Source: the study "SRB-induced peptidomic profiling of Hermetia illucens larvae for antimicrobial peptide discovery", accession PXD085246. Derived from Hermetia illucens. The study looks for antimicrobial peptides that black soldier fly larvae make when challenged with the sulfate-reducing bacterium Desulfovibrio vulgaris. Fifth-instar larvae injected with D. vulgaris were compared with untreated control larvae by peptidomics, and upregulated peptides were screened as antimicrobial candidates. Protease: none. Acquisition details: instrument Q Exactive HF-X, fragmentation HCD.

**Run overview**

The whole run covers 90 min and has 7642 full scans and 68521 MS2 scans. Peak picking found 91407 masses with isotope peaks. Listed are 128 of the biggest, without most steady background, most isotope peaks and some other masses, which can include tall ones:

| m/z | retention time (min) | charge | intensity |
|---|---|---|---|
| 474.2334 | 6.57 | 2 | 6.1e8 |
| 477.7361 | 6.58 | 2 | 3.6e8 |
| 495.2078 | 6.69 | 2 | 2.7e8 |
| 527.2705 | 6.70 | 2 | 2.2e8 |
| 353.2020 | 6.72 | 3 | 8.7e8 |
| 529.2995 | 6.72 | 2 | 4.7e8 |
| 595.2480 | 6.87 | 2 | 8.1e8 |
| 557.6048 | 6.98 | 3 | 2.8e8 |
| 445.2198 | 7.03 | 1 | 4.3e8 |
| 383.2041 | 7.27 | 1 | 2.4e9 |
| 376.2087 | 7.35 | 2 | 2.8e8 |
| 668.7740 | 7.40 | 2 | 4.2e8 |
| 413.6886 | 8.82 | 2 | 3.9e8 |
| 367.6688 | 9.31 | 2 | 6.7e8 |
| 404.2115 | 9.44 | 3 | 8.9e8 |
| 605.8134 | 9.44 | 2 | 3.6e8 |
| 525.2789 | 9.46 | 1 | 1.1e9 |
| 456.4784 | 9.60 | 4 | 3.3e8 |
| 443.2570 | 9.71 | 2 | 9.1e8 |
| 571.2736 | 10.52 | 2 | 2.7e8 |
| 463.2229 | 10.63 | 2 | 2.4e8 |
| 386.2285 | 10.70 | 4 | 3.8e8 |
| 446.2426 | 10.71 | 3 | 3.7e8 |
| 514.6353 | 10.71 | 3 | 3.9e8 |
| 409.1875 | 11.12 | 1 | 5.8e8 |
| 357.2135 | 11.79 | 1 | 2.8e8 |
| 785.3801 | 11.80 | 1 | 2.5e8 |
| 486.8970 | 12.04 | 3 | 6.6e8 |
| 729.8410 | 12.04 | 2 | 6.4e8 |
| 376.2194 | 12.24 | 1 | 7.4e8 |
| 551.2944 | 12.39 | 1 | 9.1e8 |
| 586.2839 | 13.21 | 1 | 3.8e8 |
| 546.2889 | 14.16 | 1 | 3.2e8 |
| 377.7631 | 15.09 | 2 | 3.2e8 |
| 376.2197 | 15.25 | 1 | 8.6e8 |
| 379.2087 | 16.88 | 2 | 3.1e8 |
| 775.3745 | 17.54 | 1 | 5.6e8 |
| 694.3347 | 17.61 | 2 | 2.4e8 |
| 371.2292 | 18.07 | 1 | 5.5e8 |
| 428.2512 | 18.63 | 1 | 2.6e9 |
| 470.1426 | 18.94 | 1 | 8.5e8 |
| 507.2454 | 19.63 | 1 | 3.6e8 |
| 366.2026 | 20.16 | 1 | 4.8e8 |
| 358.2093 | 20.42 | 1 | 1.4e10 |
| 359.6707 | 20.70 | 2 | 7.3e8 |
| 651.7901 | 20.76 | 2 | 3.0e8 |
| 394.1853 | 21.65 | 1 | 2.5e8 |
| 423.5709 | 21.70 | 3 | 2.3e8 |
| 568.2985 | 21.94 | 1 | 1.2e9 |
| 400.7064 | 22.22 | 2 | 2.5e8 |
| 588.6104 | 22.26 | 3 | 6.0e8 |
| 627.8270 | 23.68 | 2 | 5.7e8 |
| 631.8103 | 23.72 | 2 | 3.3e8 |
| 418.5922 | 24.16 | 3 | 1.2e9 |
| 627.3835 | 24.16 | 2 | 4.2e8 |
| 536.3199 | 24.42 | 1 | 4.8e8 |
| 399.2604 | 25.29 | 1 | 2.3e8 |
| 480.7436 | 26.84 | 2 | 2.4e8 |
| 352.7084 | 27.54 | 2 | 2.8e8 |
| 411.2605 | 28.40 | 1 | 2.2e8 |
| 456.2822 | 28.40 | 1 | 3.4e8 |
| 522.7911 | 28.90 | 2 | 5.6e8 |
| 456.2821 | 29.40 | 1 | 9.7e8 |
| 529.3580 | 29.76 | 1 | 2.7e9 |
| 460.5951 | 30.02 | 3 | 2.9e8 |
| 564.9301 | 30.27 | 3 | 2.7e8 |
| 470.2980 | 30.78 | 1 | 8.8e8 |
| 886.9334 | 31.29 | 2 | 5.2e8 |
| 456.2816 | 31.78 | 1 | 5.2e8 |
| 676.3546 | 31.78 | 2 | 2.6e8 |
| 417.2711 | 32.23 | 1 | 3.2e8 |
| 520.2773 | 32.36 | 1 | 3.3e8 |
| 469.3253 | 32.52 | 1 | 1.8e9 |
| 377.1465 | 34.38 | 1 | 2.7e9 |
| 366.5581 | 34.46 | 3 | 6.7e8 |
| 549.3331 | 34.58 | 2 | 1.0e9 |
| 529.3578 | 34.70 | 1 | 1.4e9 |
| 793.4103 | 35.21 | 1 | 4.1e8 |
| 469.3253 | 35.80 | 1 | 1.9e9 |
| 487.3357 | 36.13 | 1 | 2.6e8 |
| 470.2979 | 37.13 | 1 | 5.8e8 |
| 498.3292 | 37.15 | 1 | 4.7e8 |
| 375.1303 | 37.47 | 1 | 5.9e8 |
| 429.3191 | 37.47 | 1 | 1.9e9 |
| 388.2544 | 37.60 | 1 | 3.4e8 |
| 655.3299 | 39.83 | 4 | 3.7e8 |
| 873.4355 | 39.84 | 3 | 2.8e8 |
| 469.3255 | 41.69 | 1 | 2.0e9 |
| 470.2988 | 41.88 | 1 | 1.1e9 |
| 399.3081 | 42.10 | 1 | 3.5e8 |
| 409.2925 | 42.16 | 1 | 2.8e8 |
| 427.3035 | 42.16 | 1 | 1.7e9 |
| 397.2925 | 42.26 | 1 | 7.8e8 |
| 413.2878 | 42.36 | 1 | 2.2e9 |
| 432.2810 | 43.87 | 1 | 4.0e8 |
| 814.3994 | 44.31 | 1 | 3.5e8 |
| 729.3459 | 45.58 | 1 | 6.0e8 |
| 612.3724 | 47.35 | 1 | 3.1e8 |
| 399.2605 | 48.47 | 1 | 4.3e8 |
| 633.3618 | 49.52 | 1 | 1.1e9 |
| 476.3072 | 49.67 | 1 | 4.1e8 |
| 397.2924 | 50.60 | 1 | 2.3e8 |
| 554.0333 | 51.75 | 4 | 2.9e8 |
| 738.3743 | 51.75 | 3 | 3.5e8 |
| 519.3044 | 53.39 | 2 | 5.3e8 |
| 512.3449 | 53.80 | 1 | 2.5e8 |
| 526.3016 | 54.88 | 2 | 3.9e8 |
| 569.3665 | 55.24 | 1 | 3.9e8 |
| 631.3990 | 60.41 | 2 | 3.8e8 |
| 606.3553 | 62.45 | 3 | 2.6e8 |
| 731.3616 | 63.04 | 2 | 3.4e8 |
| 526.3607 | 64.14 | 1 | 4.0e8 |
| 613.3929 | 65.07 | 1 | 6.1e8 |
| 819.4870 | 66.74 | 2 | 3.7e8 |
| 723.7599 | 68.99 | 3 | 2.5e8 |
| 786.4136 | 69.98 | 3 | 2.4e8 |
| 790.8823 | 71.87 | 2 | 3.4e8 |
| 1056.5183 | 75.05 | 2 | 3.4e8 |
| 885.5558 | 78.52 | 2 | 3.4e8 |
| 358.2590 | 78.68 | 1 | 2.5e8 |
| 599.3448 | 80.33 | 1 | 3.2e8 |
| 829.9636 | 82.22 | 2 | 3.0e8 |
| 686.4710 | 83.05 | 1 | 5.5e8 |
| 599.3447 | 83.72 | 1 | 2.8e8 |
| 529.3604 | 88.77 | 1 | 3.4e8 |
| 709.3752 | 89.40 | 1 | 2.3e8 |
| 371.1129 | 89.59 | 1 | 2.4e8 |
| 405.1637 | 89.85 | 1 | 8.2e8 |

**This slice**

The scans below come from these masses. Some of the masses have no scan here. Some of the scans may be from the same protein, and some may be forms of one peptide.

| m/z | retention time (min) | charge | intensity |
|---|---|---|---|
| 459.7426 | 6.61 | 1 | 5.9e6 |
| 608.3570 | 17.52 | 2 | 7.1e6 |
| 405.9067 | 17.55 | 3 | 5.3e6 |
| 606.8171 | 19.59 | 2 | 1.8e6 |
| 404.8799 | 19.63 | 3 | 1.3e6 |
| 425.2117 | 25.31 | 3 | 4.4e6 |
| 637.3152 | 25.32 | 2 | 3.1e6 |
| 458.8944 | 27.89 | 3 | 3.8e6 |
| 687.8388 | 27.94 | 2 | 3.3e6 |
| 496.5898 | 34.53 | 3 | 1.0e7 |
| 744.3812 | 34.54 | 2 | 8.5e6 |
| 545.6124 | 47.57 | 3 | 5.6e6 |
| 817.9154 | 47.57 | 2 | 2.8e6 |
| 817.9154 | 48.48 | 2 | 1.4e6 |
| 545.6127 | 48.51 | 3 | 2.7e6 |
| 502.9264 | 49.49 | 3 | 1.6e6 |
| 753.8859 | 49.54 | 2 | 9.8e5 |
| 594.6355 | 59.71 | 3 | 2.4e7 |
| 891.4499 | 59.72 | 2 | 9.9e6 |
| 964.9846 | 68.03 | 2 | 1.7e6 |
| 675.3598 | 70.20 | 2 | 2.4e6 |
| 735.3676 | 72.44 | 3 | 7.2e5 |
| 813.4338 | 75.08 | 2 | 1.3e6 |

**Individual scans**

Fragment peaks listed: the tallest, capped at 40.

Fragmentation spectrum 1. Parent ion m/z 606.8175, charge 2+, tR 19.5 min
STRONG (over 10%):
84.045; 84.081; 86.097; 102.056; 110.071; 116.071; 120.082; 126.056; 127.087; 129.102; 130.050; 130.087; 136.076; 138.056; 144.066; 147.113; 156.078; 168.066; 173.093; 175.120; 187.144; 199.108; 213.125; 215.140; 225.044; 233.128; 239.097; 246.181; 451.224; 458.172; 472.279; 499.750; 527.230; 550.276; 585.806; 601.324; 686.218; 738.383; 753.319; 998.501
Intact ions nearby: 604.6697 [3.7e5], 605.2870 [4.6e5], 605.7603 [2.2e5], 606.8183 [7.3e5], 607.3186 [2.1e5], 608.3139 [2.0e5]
Possible identities: {"ITPYHEPEVK": "99%"}
Source protein: Uncharacterized protein (HERILL_LOCUS7955, A0A7R8UQI8)
Fragment assignments:
- 84.045: Imm-E-H2O
- 84.081: Imm-K-NH3
- 86.097: Imm-L/I
- 102.056: Imm-E
- 110.071: Imm-H
- 129.102: y1-H2O
- 130.087: y1-NH3
- 136.076: Imm-Y
- 147.113: y1
- 187.144: a2
- 199.108: internal TP
- 215.140: b2
- 246.181: y2
- 451.224: y7 2+
- 472.279: y4
- 499.750: y8 2+
- 527.230: internal PYHE
- 550.276: y9 2+
- 601.324: y5
- 738.383: y6
- 753.319: internal PYHEPE
- 998.501: y8

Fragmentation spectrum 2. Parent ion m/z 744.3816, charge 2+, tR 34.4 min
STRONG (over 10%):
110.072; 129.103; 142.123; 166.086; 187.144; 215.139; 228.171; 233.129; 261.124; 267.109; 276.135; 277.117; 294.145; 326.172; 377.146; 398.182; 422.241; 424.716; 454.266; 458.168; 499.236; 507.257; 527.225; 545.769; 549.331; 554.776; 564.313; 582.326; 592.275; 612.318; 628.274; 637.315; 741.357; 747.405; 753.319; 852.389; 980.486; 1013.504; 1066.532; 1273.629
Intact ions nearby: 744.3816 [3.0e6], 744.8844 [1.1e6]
Compared with scan 1, this peptide measures about 275.13 Da heavier. The peaks in common include scan 1's b2. Moved by the same mass, divided by the ion's charge: scan 1's y1 to 422.241 (y3 here), y4 to 747.405 (y6 here), y6 to 1013.504 (y8 here), y8 to 1273.629 (y10 here), y8 2+ to 637.315 (y10 2+ here).
Possible identities: {"ITPYHEPEVKQF": "99%"}
Source protein: Uncharacterized protein (HERILL_LOCUS7955, A0A7R8UQI8)
Fragment assignments:
- 110.072: Imm-H
- 166.086: y1
- 187.144: a2
- 215.139: b2
- 228.171: internal VK
- 233.129: internal PY-CO
- 261.124: internal PY
- 267.109: internal HE
- 276.135: y2-H2O
- 277.117: y2-NH3
- 294.145: y2
- 326.172: internal PEV
- 398.182: internal PYH
- 422.241: y3
- 454.266: internal PEVK
- 507.257: y8 2+
- 527.225: internal PYHE
- 582.326: internal PEVKQ
- 612.318: b5
- 637.315: y10 2+
- 741.357: b6
- 747.405: y6
- 753.319: internal PYHEPE
- 1013.504: y8
- 1273.629: y10

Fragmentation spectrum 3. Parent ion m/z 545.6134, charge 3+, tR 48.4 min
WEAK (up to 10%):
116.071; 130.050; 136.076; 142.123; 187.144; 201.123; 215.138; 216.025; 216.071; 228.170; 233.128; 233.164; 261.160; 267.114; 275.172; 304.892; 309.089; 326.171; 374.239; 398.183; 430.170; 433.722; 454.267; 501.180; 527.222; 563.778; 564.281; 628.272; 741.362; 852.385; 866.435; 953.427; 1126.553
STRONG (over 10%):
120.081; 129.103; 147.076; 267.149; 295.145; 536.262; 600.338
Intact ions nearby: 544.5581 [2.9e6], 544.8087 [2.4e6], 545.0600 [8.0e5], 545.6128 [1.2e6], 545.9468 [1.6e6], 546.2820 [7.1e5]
Possible identities: {"FFITPYHEPEVKQ": "99%"}
Source protein: Uncharacterized protein (HERILL_LOCUS7955, A0A7R8UQI8)
Fragment assignments:
- 120.081: Imm-F
- 130.050: y1-NH3
- 136.076: Imm-Y
- 147.076: y1
- 187.144: internal IT-CO
- 215.138: internal IT
- 228.170: internal VK
- 233.164: internal FI-CO
- 261.160: internal FI
- 267.149: a2
- 275.172: y2
- 295.145: b2
- 326.171: internal PEV
- 374.239: y3
- 398.183: internal PYH
- 430.170: internal YHE
- 433.722: y7 2+
- 454.267: internal PEVK
- 527.222: internal PYHE
- 563.778: y9 2+
- 564.281: y9 2+ M+1
- 600.338: y5
- 866.435: y7
- 1126.553: y9

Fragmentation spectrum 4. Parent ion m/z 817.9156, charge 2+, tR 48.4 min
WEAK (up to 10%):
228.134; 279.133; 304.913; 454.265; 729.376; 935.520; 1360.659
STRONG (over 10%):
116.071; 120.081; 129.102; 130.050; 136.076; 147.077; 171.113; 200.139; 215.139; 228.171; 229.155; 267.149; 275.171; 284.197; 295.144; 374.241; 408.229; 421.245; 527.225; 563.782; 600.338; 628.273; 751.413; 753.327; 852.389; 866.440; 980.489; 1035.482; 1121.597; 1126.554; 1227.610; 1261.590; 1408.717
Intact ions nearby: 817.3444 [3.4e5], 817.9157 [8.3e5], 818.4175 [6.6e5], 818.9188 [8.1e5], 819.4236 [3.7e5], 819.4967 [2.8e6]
Same neutral mass as scan 3, in a different charge state and at about the same time. Recurring here: that scan's b2, y1, y2, y3, y5, y7, y9 and y9 2+.
Possible identities: {"FFITPYHEPEVKQ": "99%"}
Source protein: Uncharacterized protein (HERILL_LOCUS7955, A0A7R8UQI8)
Fragment assignments:
- 120.081: Imm-F
- 130.050: y1-NH3
- 136.076: Imm-Y
- 147.077: y1
- 215.139: internal IT
- 228.171: internal VK
- 267.149: a2
- 275.171: y2
- 295.144: b2
- 374.241: y3
- 408.229: b3
- 454.265: internal PEVK
- 527.225: internal PYHE
- 563.782: y9 2+
- 600.338: y5
- 729.376: y6
- 866.440: y7
- 1126.554: y9
- 1227.610: y10
- 1261.590: b10
- 1360.659: b11

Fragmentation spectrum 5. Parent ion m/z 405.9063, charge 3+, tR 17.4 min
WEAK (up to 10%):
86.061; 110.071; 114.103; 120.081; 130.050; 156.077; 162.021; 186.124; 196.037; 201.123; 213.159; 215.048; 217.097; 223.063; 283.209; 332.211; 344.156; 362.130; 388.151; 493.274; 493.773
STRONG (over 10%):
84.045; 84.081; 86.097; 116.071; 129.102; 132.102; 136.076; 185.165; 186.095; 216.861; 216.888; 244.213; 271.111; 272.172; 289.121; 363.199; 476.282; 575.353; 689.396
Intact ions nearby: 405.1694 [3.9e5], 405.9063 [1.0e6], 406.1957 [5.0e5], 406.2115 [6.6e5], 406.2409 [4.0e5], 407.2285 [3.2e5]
Possible identities: {"LVEGKNVITRS": "99%"}
Source protein: Uncharacterized protein (HERILL_LOCUS7955, A0A7R8UQI8)
Fragment assignments:
- 84.045: Imm-E-H2O
- 84.081: Imm-K-NH3
- 86.097: Imm-L/I
- 185.165: a2
- 213.159: b2
- 363.199: y3
- 476.282: y4
- 493.274: y9-H2O 2+
- 493.773: y9-NH3 2+
- 575.353: y5
- 689.396: y6

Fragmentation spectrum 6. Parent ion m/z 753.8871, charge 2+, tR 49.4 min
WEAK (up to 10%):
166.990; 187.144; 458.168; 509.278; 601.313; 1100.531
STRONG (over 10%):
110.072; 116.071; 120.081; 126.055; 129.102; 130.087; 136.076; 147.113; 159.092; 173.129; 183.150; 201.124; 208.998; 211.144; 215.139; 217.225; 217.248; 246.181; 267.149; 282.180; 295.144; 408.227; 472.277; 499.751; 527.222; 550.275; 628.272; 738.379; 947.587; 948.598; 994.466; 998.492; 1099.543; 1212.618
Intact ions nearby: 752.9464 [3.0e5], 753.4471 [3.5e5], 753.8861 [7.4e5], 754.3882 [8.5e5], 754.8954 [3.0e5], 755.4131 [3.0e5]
Compared with scan 4, the neutral mass is about 128.06 Da lighter. Shared peaks include scan 4's b2 and b3. Moved by the same mass: that scan's y2 to 147.113 (y1 here), y3 to 246.181 (y2 here), y5 to 472.277 (y4 here), y6 to 601.313 (y5 here), y7 to 738.379 (y6 here).
Possible identities: {"FFITPYHEPEVK": "99%"}
Source protein: Uncharacterized protein (HERILL_LOCUS7955, A0A7R8UQI8)
Fragment assignments:
- 110.072: Imm-H
- 120.081: Imm-F
- 129.102: y1-H2O
- 130.087: y1-NH3
- 136.076: Imm-Y
- 147.113: y1
- 187.144: internal IT-CO
- 215.139: internal IT
- 246.181: y2
- 267.149: a2
- 295.144: b2
- 408.227: b3
- 472.277: y4
- 499.751: y8 2+
- 509.278: b4
- 527.222: internal PYHE
- 550.275: y9 2+
- 601.313: y5
- 738.379: y6
- 998.492: y8
- 1099.543: y9
- 1212.618: y10

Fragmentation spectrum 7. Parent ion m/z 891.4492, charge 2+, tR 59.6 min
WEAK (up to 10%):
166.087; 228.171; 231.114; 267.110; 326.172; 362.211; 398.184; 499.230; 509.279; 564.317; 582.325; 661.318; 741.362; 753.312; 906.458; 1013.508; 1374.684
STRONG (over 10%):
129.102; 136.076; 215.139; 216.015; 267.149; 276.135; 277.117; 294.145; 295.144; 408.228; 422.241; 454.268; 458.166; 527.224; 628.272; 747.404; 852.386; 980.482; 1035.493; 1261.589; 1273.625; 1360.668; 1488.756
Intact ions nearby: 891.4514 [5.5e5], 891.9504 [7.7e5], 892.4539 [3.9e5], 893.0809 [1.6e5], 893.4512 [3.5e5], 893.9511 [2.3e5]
Against scan 3, the neutral mass is about 147.07 Da heavier. The peaks in common include scan 3's b2. Moved by the same mass: that scan's y1 to 294.145 (y2 here), y2 to 422.241 (y3 here), y5 to 747.404 (y6 here), y7 to 1013.508 (y8 here), y9 to 1273.625 (y10 here).
Possible identities: {"FFITPYHEPEVKQF": "99%"}
Source protein: Uncharacterized protein (HERILL_LOCUS7955, A0A7R8UQI8)
Fragment assignments:
- 136.076: Imm-Y
- 166.087: y1
- 215.139: internal IT
- 228.171: internal VK
- 267.110: internal HE
- 267.149: a2
- 276.135: y2-H2O
- 277.117: y2-NH3
- 294.145: y2
- 295.144: b2
- 326.172: internal PEV
- 362.211: internal FIT
- 398.184: internal PYH
- 408.228: b3
- 422.241: y3
- 454.268: internal PEVK
- 499.230: internal TPYH
- 509.279: b4
- 527.224: internal PYHE
- 582.325: internal PEVKQ
- 747.404: y6
- 906.458: b7
- 1013.508: y8
- 1035.493: b8
- 1261.589: b10
- 1273.625: y10
- 1360.668: b11
- 1374.684: y11
- 1488.756: b12

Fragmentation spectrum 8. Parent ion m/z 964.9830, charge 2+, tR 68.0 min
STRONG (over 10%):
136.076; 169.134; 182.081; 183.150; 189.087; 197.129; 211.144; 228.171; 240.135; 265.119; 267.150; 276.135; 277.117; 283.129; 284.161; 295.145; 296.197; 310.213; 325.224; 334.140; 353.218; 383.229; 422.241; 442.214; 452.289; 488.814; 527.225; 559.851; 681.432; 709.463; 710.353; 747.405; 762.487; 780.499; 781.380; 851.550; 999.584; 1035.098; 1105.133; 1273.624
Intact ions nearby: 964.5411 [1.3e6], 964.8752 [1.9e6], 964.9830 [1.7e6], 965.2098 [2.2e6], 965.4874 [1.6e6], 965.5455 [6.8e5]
Against scan 7, this peptide measures about 147.07 Da heavier. Recurring here: that scan's b2, y3, y6 and y10.
Possible identities: {"FFFITPYHEPEVKQF": "90%"}
Source protein: Uncharacterized protein (HERILL_LOCUS7955, A0A7R8UQI8)
Fragment assignments:
- 136.076: Imm-Y
- 267.150: a2
- 276.135: y2-H2O
- 277.117: y2-NH3
- 295.145: b2
- 422.241: y3
- 442.214: b3
- 527.225: internal PYHE
- 747.405: y6
- 1273.624: y10

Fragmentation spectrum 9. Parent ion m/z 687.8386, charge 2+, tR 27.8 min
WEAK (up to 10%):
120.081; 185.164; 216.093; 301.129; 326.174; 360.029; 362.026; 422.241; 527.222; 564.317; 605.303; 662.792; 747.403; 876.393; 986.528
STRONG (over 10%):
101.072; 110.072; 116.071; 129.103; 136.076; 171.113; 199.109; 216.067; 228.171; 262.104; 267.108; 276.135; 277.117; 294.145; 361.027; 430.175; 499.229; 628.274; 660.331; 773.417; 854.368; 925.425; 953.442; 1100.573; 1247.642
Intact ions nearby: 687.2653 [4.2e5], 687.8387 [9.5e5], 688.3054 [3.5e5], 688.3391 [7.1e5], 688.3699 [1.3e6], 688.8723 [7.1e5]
Compared with scan 2, the neutral mass is about 113.09 Da lighter. The peaks in common include that scan's y2, y3 and y6. Shifted by that mass: that scan's b5 to 499.229 (b4 here), b6 to 628.274 (b5 here).
Possible identities: {"TPYHEPEVKQF": "99%"}
Source protein: Uncharacterized protein (HERILL_LOCUS7955, A0A7R8UQI8)
Fragment assignments:
- 101.072: Imm-Q
- 110.072: Imm-H
- 120.081: Imm-F
- 136.076: Imm-Y
- 171.113: a2
- 199.109: b2
- 276.135: y2-H2O
- 277.117: y2-NH3
- 294.145: y2
- 326.174: internal PEV
- 422.241: y3
- 430.175: internal YHE
- 499.229: b4
- 527.222: internal PYHE
- 605.303: b10 2+
- 628.274: b5
- 747.403: y6
- 854.368: b7
- 953.442: b8

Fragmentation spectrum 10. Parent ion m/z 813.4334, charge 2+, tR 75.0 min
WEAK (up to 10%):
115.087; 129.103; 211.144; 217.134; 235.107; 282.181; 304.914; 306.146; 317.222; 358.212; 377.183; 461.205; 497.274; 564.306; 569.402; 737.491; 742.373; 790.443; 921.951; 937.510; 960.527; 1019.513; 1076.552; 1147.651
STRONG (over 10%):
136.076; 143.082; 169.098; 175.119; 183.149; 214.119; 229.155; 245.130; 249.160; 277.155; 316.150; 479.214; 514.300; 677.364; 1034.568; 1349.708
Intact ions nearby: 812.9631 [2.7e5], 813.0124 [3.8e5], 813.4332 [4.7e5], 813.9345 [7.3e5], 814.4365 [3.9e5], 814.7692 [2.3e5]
Possible identities: {"YLSDLPFIYPLER": "99%"}
Source protein: Uncharacterized protein (HERILL_LOCUS7955, A0A7R8UQI8)
Fragment assignments:
- 136.076: Imm-Y
- 175.119: y1
- 183.149: internal LP-CO
- 211.144: internal LP
- 217.134: internal PF-CO
- 245.130: internal PF
- 249.160: a2
- 277.155: b2
- 316.150: internal LSD
- 358.212: internal LPF
- 461.205: b4-H2O
- 479.214: b4
- 497.274: y4-NH3
- 514.300: y4
- 677.364: y5
- 790.443: y6
- 937.510: y7
- 1034.568: y8
- 1147.651: y9
- 1349.708: y11

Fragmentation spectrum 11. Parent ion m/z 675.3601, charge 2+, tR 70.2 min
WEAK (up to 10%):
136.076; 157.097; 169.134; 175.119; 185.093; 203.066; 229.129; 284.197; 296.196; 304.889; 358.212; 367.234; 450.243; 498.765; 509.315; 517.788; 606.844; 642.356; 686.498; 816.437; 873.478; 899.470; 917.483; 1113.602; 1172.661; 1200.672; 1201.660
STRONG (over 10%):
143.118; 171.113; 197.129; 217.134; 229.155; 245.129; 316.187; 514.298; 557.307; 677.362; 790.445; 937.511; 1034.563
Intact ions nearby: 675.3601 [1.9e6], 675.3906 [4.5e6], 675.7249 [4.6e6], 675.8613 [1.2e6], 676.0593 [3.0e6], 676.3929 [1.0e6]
Against scan 10, this peptide measures about 276.15 Da lighter. Recurring here: scan 10's y1, y4, y5, y6, y7 and y8. Moved by the same mass: that scan's b4 to 203.066 (b2 here).
Possible identities: {"SDLPFIYPLER": "99%"}
Source protein: Uncharacterized protein (HERILL_LOCUS7955, A0A7R8UQI8)
Fragment assignments:
- 136.076: Imm-Y
- 175.119: y1
- 203.066: b2
- 358.212: internal LPF
- 514.298: y4
- 517.788: y8 2+
- 677.362: y5
- 790.445: y6
- 937.511: y7
- 1034.563: y8

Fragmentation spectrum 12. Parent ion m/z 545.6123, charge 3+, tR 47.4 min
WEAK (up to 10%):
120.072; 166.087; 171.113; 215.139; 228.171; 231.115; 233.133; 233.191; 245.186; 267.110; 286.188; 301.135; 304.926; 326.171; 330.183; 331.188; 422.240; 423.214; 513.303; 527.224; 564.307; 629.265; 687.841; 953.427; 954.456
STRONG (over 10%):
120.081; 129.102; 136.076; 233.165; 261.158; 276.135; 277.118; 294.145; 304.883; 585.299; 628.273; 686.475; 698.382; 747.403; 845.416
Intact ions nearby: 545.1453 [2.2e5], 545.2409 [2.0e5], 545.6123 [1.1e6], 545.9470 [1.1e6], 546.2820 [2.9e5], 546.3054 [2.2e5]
Relative to scan 2, the neutral mass is about 147.07 Da heavier. Recurring here: that scan's y1, y2, y3 and y6.
Possible identities: {"FITPYHEPEVKQF": "90%"}
Source protein: Uncharacterized protein (HERILL_LOCUS7955, A0A7R8UQI8)
Fragment assignments:
- 120.081: Imm-F
- 136.076: Imm-Y
- 166.087: y1
- 215.139: internal IT
- 228.171: internal VK
- 233.165: a2
- 261.158: b2
- 267.110: internal HE
- 276.135: y2-H2O
- 277.118: y2-NH3
- 294.145: y2
- 326.171: internal PEV
- 422.240: y3
- 527.224: internal PYHE
- 687.841: y11 2+
- 747.403: y6

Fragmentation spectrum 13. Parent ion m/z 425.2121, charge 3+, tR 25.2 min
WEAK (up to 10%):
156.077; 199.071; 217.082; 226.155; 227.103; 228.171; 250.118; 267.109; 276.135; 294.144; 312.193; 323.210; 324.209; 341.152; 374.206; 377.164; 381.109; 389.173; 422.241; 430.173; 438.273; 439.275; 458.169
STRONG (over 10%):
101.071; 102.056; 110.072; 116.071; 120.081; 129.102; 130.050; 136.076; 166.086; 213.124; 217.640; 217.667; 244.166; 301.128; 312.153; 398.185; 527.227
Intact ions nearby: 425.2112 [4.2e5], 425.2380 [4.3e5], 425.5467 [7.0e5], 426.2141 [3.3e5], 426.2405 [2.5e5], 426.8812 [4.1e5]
Relative to scan 9, the neutral mass is about 101.05 Da lighter. Shared peaks include that scan's y2 and y3. Moved by the same mass: that scan's b4 to 398.185 (b3 here), b5 to 527.227 (b4 here).
Possible identities: {"PYHEPEVKQF": "99%"}
Source protein: Uncharacterized protein (HERILL_LOCUS7955, A0A7R8UQI8)
Fragment assignments:
- 101.071: Imm-Q
- 102.056: Imm-E
- 110.072: Imm-H
- 120.081: Imm-F
- 136.076: Imm-Y
- 166.086: y1
- 276.135: y2-H2O
- 294.144: y2
- 374.206: y6 2+
- 377.164: b6 2+
- 398.185: b3
- 422.241: y3
- 430.173: internal YHE
- 527.227: b4

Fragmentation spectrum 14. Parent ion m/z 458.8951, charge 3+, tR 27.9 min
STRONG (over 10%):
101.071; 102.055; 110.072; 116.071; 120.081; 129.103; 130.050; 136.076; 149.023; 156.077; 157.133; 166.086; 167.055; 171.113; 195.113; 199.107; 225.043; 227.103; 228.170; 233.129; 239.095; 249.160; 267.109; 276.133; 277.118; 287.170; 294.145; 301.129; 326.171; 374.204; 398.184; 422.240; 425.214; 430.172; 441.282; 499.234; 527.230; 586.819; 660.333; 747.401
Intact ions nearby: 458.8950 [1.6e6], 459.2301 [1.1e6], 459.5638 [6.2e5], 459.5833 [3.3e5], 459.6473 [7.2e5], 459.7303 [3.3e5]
The same neutral mass as scan 9, at another charge and at about the same time. The peaks in common include that scan's b2, b4, y2, y3 and y6.
Possible identities: {"TPYHEPEVKQF": "99%"}
Source protein: Uncharacterized protein (HERILL_LOCUS7955, A0A7R8UQI8)
Fragment assignments:
- 101.071: Imm-Q
- 102.055: Imm-E
- 110.072: Imm-H
- 120.081: Imm-F
- 136.076: Imm-Y
- 166.086: y1
- 171.113: a2
- 199.107: b2
- 276.133: y2-H2O
- 277.118: y2-NH3
- 294.145: y2
- 326.171: internal PEV
- 374.204: y6 2+
- 398.184: internal PYH
- 422.240: y3
- 425.214: y10 3+
- 430.172: internal YHE
- 499.234: b4
- 747.401: y6

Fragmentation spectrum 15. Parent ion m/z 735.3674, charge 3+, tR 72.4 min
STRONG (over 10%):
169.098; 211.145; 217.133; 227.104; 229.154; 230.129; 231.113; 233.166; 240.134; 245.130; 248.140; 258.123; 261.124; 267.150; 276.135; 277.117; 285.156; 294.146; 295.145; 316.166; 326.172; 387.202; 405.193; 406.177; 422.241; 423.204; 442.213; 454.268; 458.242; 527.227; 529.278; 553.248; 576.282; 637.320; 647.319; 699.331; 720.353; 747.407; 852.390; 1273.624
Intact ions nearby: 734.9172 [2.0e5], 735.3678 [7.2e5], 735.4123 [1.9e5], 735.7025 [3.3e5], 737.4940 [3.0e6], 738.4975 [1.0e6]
Against scan 8, the neutral mass is about 275.13 Da heavier. The peaks in common include scan 8's y3, y6 and y10.
Possible identities: {"QFFFFITPYHEPEVKQF": "90%"}
Source protein: Uncharacterized protein (HERILL_LOCUS7955, A0A7R8UQI8)
Fragment assignments:
- 227.104: internal EP
- 248.140: a2
- 258.123: b2-H2O
- 261.124: internal PY
- 267.150: internal FF-CO
- 276.135: b2
- 277.117: y2-NH3
- 294.146: y2
- 295.145: internal FF
- 326.172: internal PEV
- 405.193: b3-H2O
- 406.177: b3-NH3
- 422.241: y3
- 423.204: b3
- 442.213: internal FFF
- 454.268: internal PEVK
- 527.227: internal PYHE
- 553.248: b4-NH3
- 637.320: y10 2+
- 699.331: b5-H2O
- 747.407: y6
- 1273.624: y10

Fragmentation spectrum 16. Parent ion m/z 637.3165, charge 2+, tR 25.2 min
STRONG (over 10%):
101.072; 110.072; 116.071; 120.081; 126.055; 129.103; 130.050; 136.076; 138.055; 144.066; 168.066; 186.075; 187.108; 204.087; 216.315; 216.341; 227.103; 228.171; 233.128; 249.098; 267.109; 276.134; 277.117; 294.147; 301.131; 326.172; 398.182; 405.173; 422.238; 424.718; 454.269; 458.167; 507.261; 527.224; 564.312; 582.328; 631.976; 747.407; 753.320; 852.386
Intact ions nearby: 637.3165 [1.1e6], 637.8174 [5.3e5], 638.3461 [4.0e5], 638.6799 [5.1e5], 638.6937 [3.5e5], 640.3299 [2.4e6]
The same neutral mass as scan 13, in a different charge state and at about the same time. Recurring here: scan 13's b3, b4, y2 and y3.
Possible identities: {"PYHEPEVKQF": "99%"}
Source protein: Uncharacterized protein (HERILL_LOCUS7955, A0A7R8UQI8)
Fragment assignments:
- 101.072: Imm-Q
- 110.072: Imm-H
- 120.081: Imm-F
- 136.076: Imm-Y
- 233.128: a2
- 276.134: y2-H2O
- 277.117: y2-NH3
- 294.147: y2
- 326.172: internal PEV
- 398.182: b3
- 422.238: y3
- 454.269: internal PEVK
- 507.261: y8 2+
- 527.224: b4
- 582.328: internal PEVKQ
- 747.407: y6
- 753.320: b6
- 852.386: b7

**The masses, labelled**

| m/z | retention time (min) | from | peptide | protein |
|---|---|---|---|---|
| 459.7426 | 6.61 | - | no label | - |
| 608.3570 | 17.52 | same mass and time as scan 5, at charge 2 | LVEGKNVITRS | Uncharacterized protein (A0A7R8UQI8) |
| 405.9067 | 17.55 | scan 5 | LVEGKNVITRS | Uncharacterized protein (A0A7R8UQI8) |
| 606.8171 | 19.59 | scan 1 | ITPYHEPEVK | Uncharacterized protein (A0A7R8UQI8) |
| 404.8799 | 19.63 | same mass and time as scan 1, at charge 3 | ITPYHEPEVK | Uncharacterized protein (A0A7R8UQI8) |
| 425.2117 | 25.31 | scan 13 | PYHEPEVKQF | Uncharacterized protein (A0A7R8UQI8) |
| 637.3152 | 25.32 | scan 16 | PYHEPEVKQF | Uncharacterized protein (A0A7R8UQI8) |
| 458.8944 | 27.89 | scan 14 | TPYHEPEVKQF | Uncharacterized protein (A0A7R8UQI8) |
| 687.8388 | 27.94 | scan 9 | TPYHEPEVKQF | Uncharacterized protein (A0A7R8UQI8) |
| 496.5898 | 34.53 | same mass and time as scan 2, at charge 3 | ITPYHEPEVKQF | Uncharacterized protein (A0A7R8UQI8) |
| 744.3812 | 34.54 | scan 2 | ITPYHEPEVKQF | Uncharacterized protein (A0A7R8UQI8) |
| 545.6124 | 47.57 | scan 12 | FITPYHEPEVKQF | Uncharacterized protein (A0A7R8UQI8) |
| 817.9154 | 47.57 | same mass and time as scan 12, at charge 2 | FITPYHEPEVKQF | Uncharacterized protein (A0A7R8UQI8) |
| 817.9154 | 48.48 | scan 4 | FFITPYHEPEVKQ | Uncharacterized protein (A0A7R8UQI8) |
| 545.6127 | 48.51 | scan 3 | FFITPYHEPEVKQ | Uncharacterized protein (A0A7R8UQI8) |
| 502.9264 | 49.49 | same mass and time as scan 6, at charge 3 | FFITPYHEPEVK | Uncharacterized protein (A0A7R8UQI8) |
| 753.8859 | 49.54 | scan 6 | FFITPYHEPEVK | Uncharacterized protein (A0A7R8UQI8) |
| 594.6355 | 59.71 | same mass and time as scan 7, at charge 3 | FFITPYHEPEVKQF | Uncharacterized protein (A0A7R8UQI8) |
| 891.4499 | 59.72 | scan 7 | FFITPYHEPEVKQF | Uncharacterized protein (A0A7R8UQI8) |
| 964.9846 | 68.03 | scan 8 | FFFITPYHEPEVKQF | Uncharacterized protein (A0A7R8UQI8) |
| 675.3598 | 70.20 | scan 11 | SDLPFIYPLER | Uncharacterized protein (A0A7R8UQI8) |
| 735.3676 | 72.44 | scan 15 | QFFFFITPYHEPEVKQF | Uncharacterized protein (A0A7R8UQI8) |
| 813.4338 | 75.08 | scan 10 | YLSDLPFIYPLER | Uncharacterized protein (A0A7R8UQI8) |

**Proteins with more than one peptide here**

- Scans 1, 2, 3, 4, 5, 6, 7, 8, 9, 10, 11, 12, 13, 14, 15 and 16: 13 peptides of Uncharacterized protein (HERILL_LOCUS7955, A0A7R8UQI8). These scans cover residues 565-575, 634-650 and 667-679 of its 711 residues.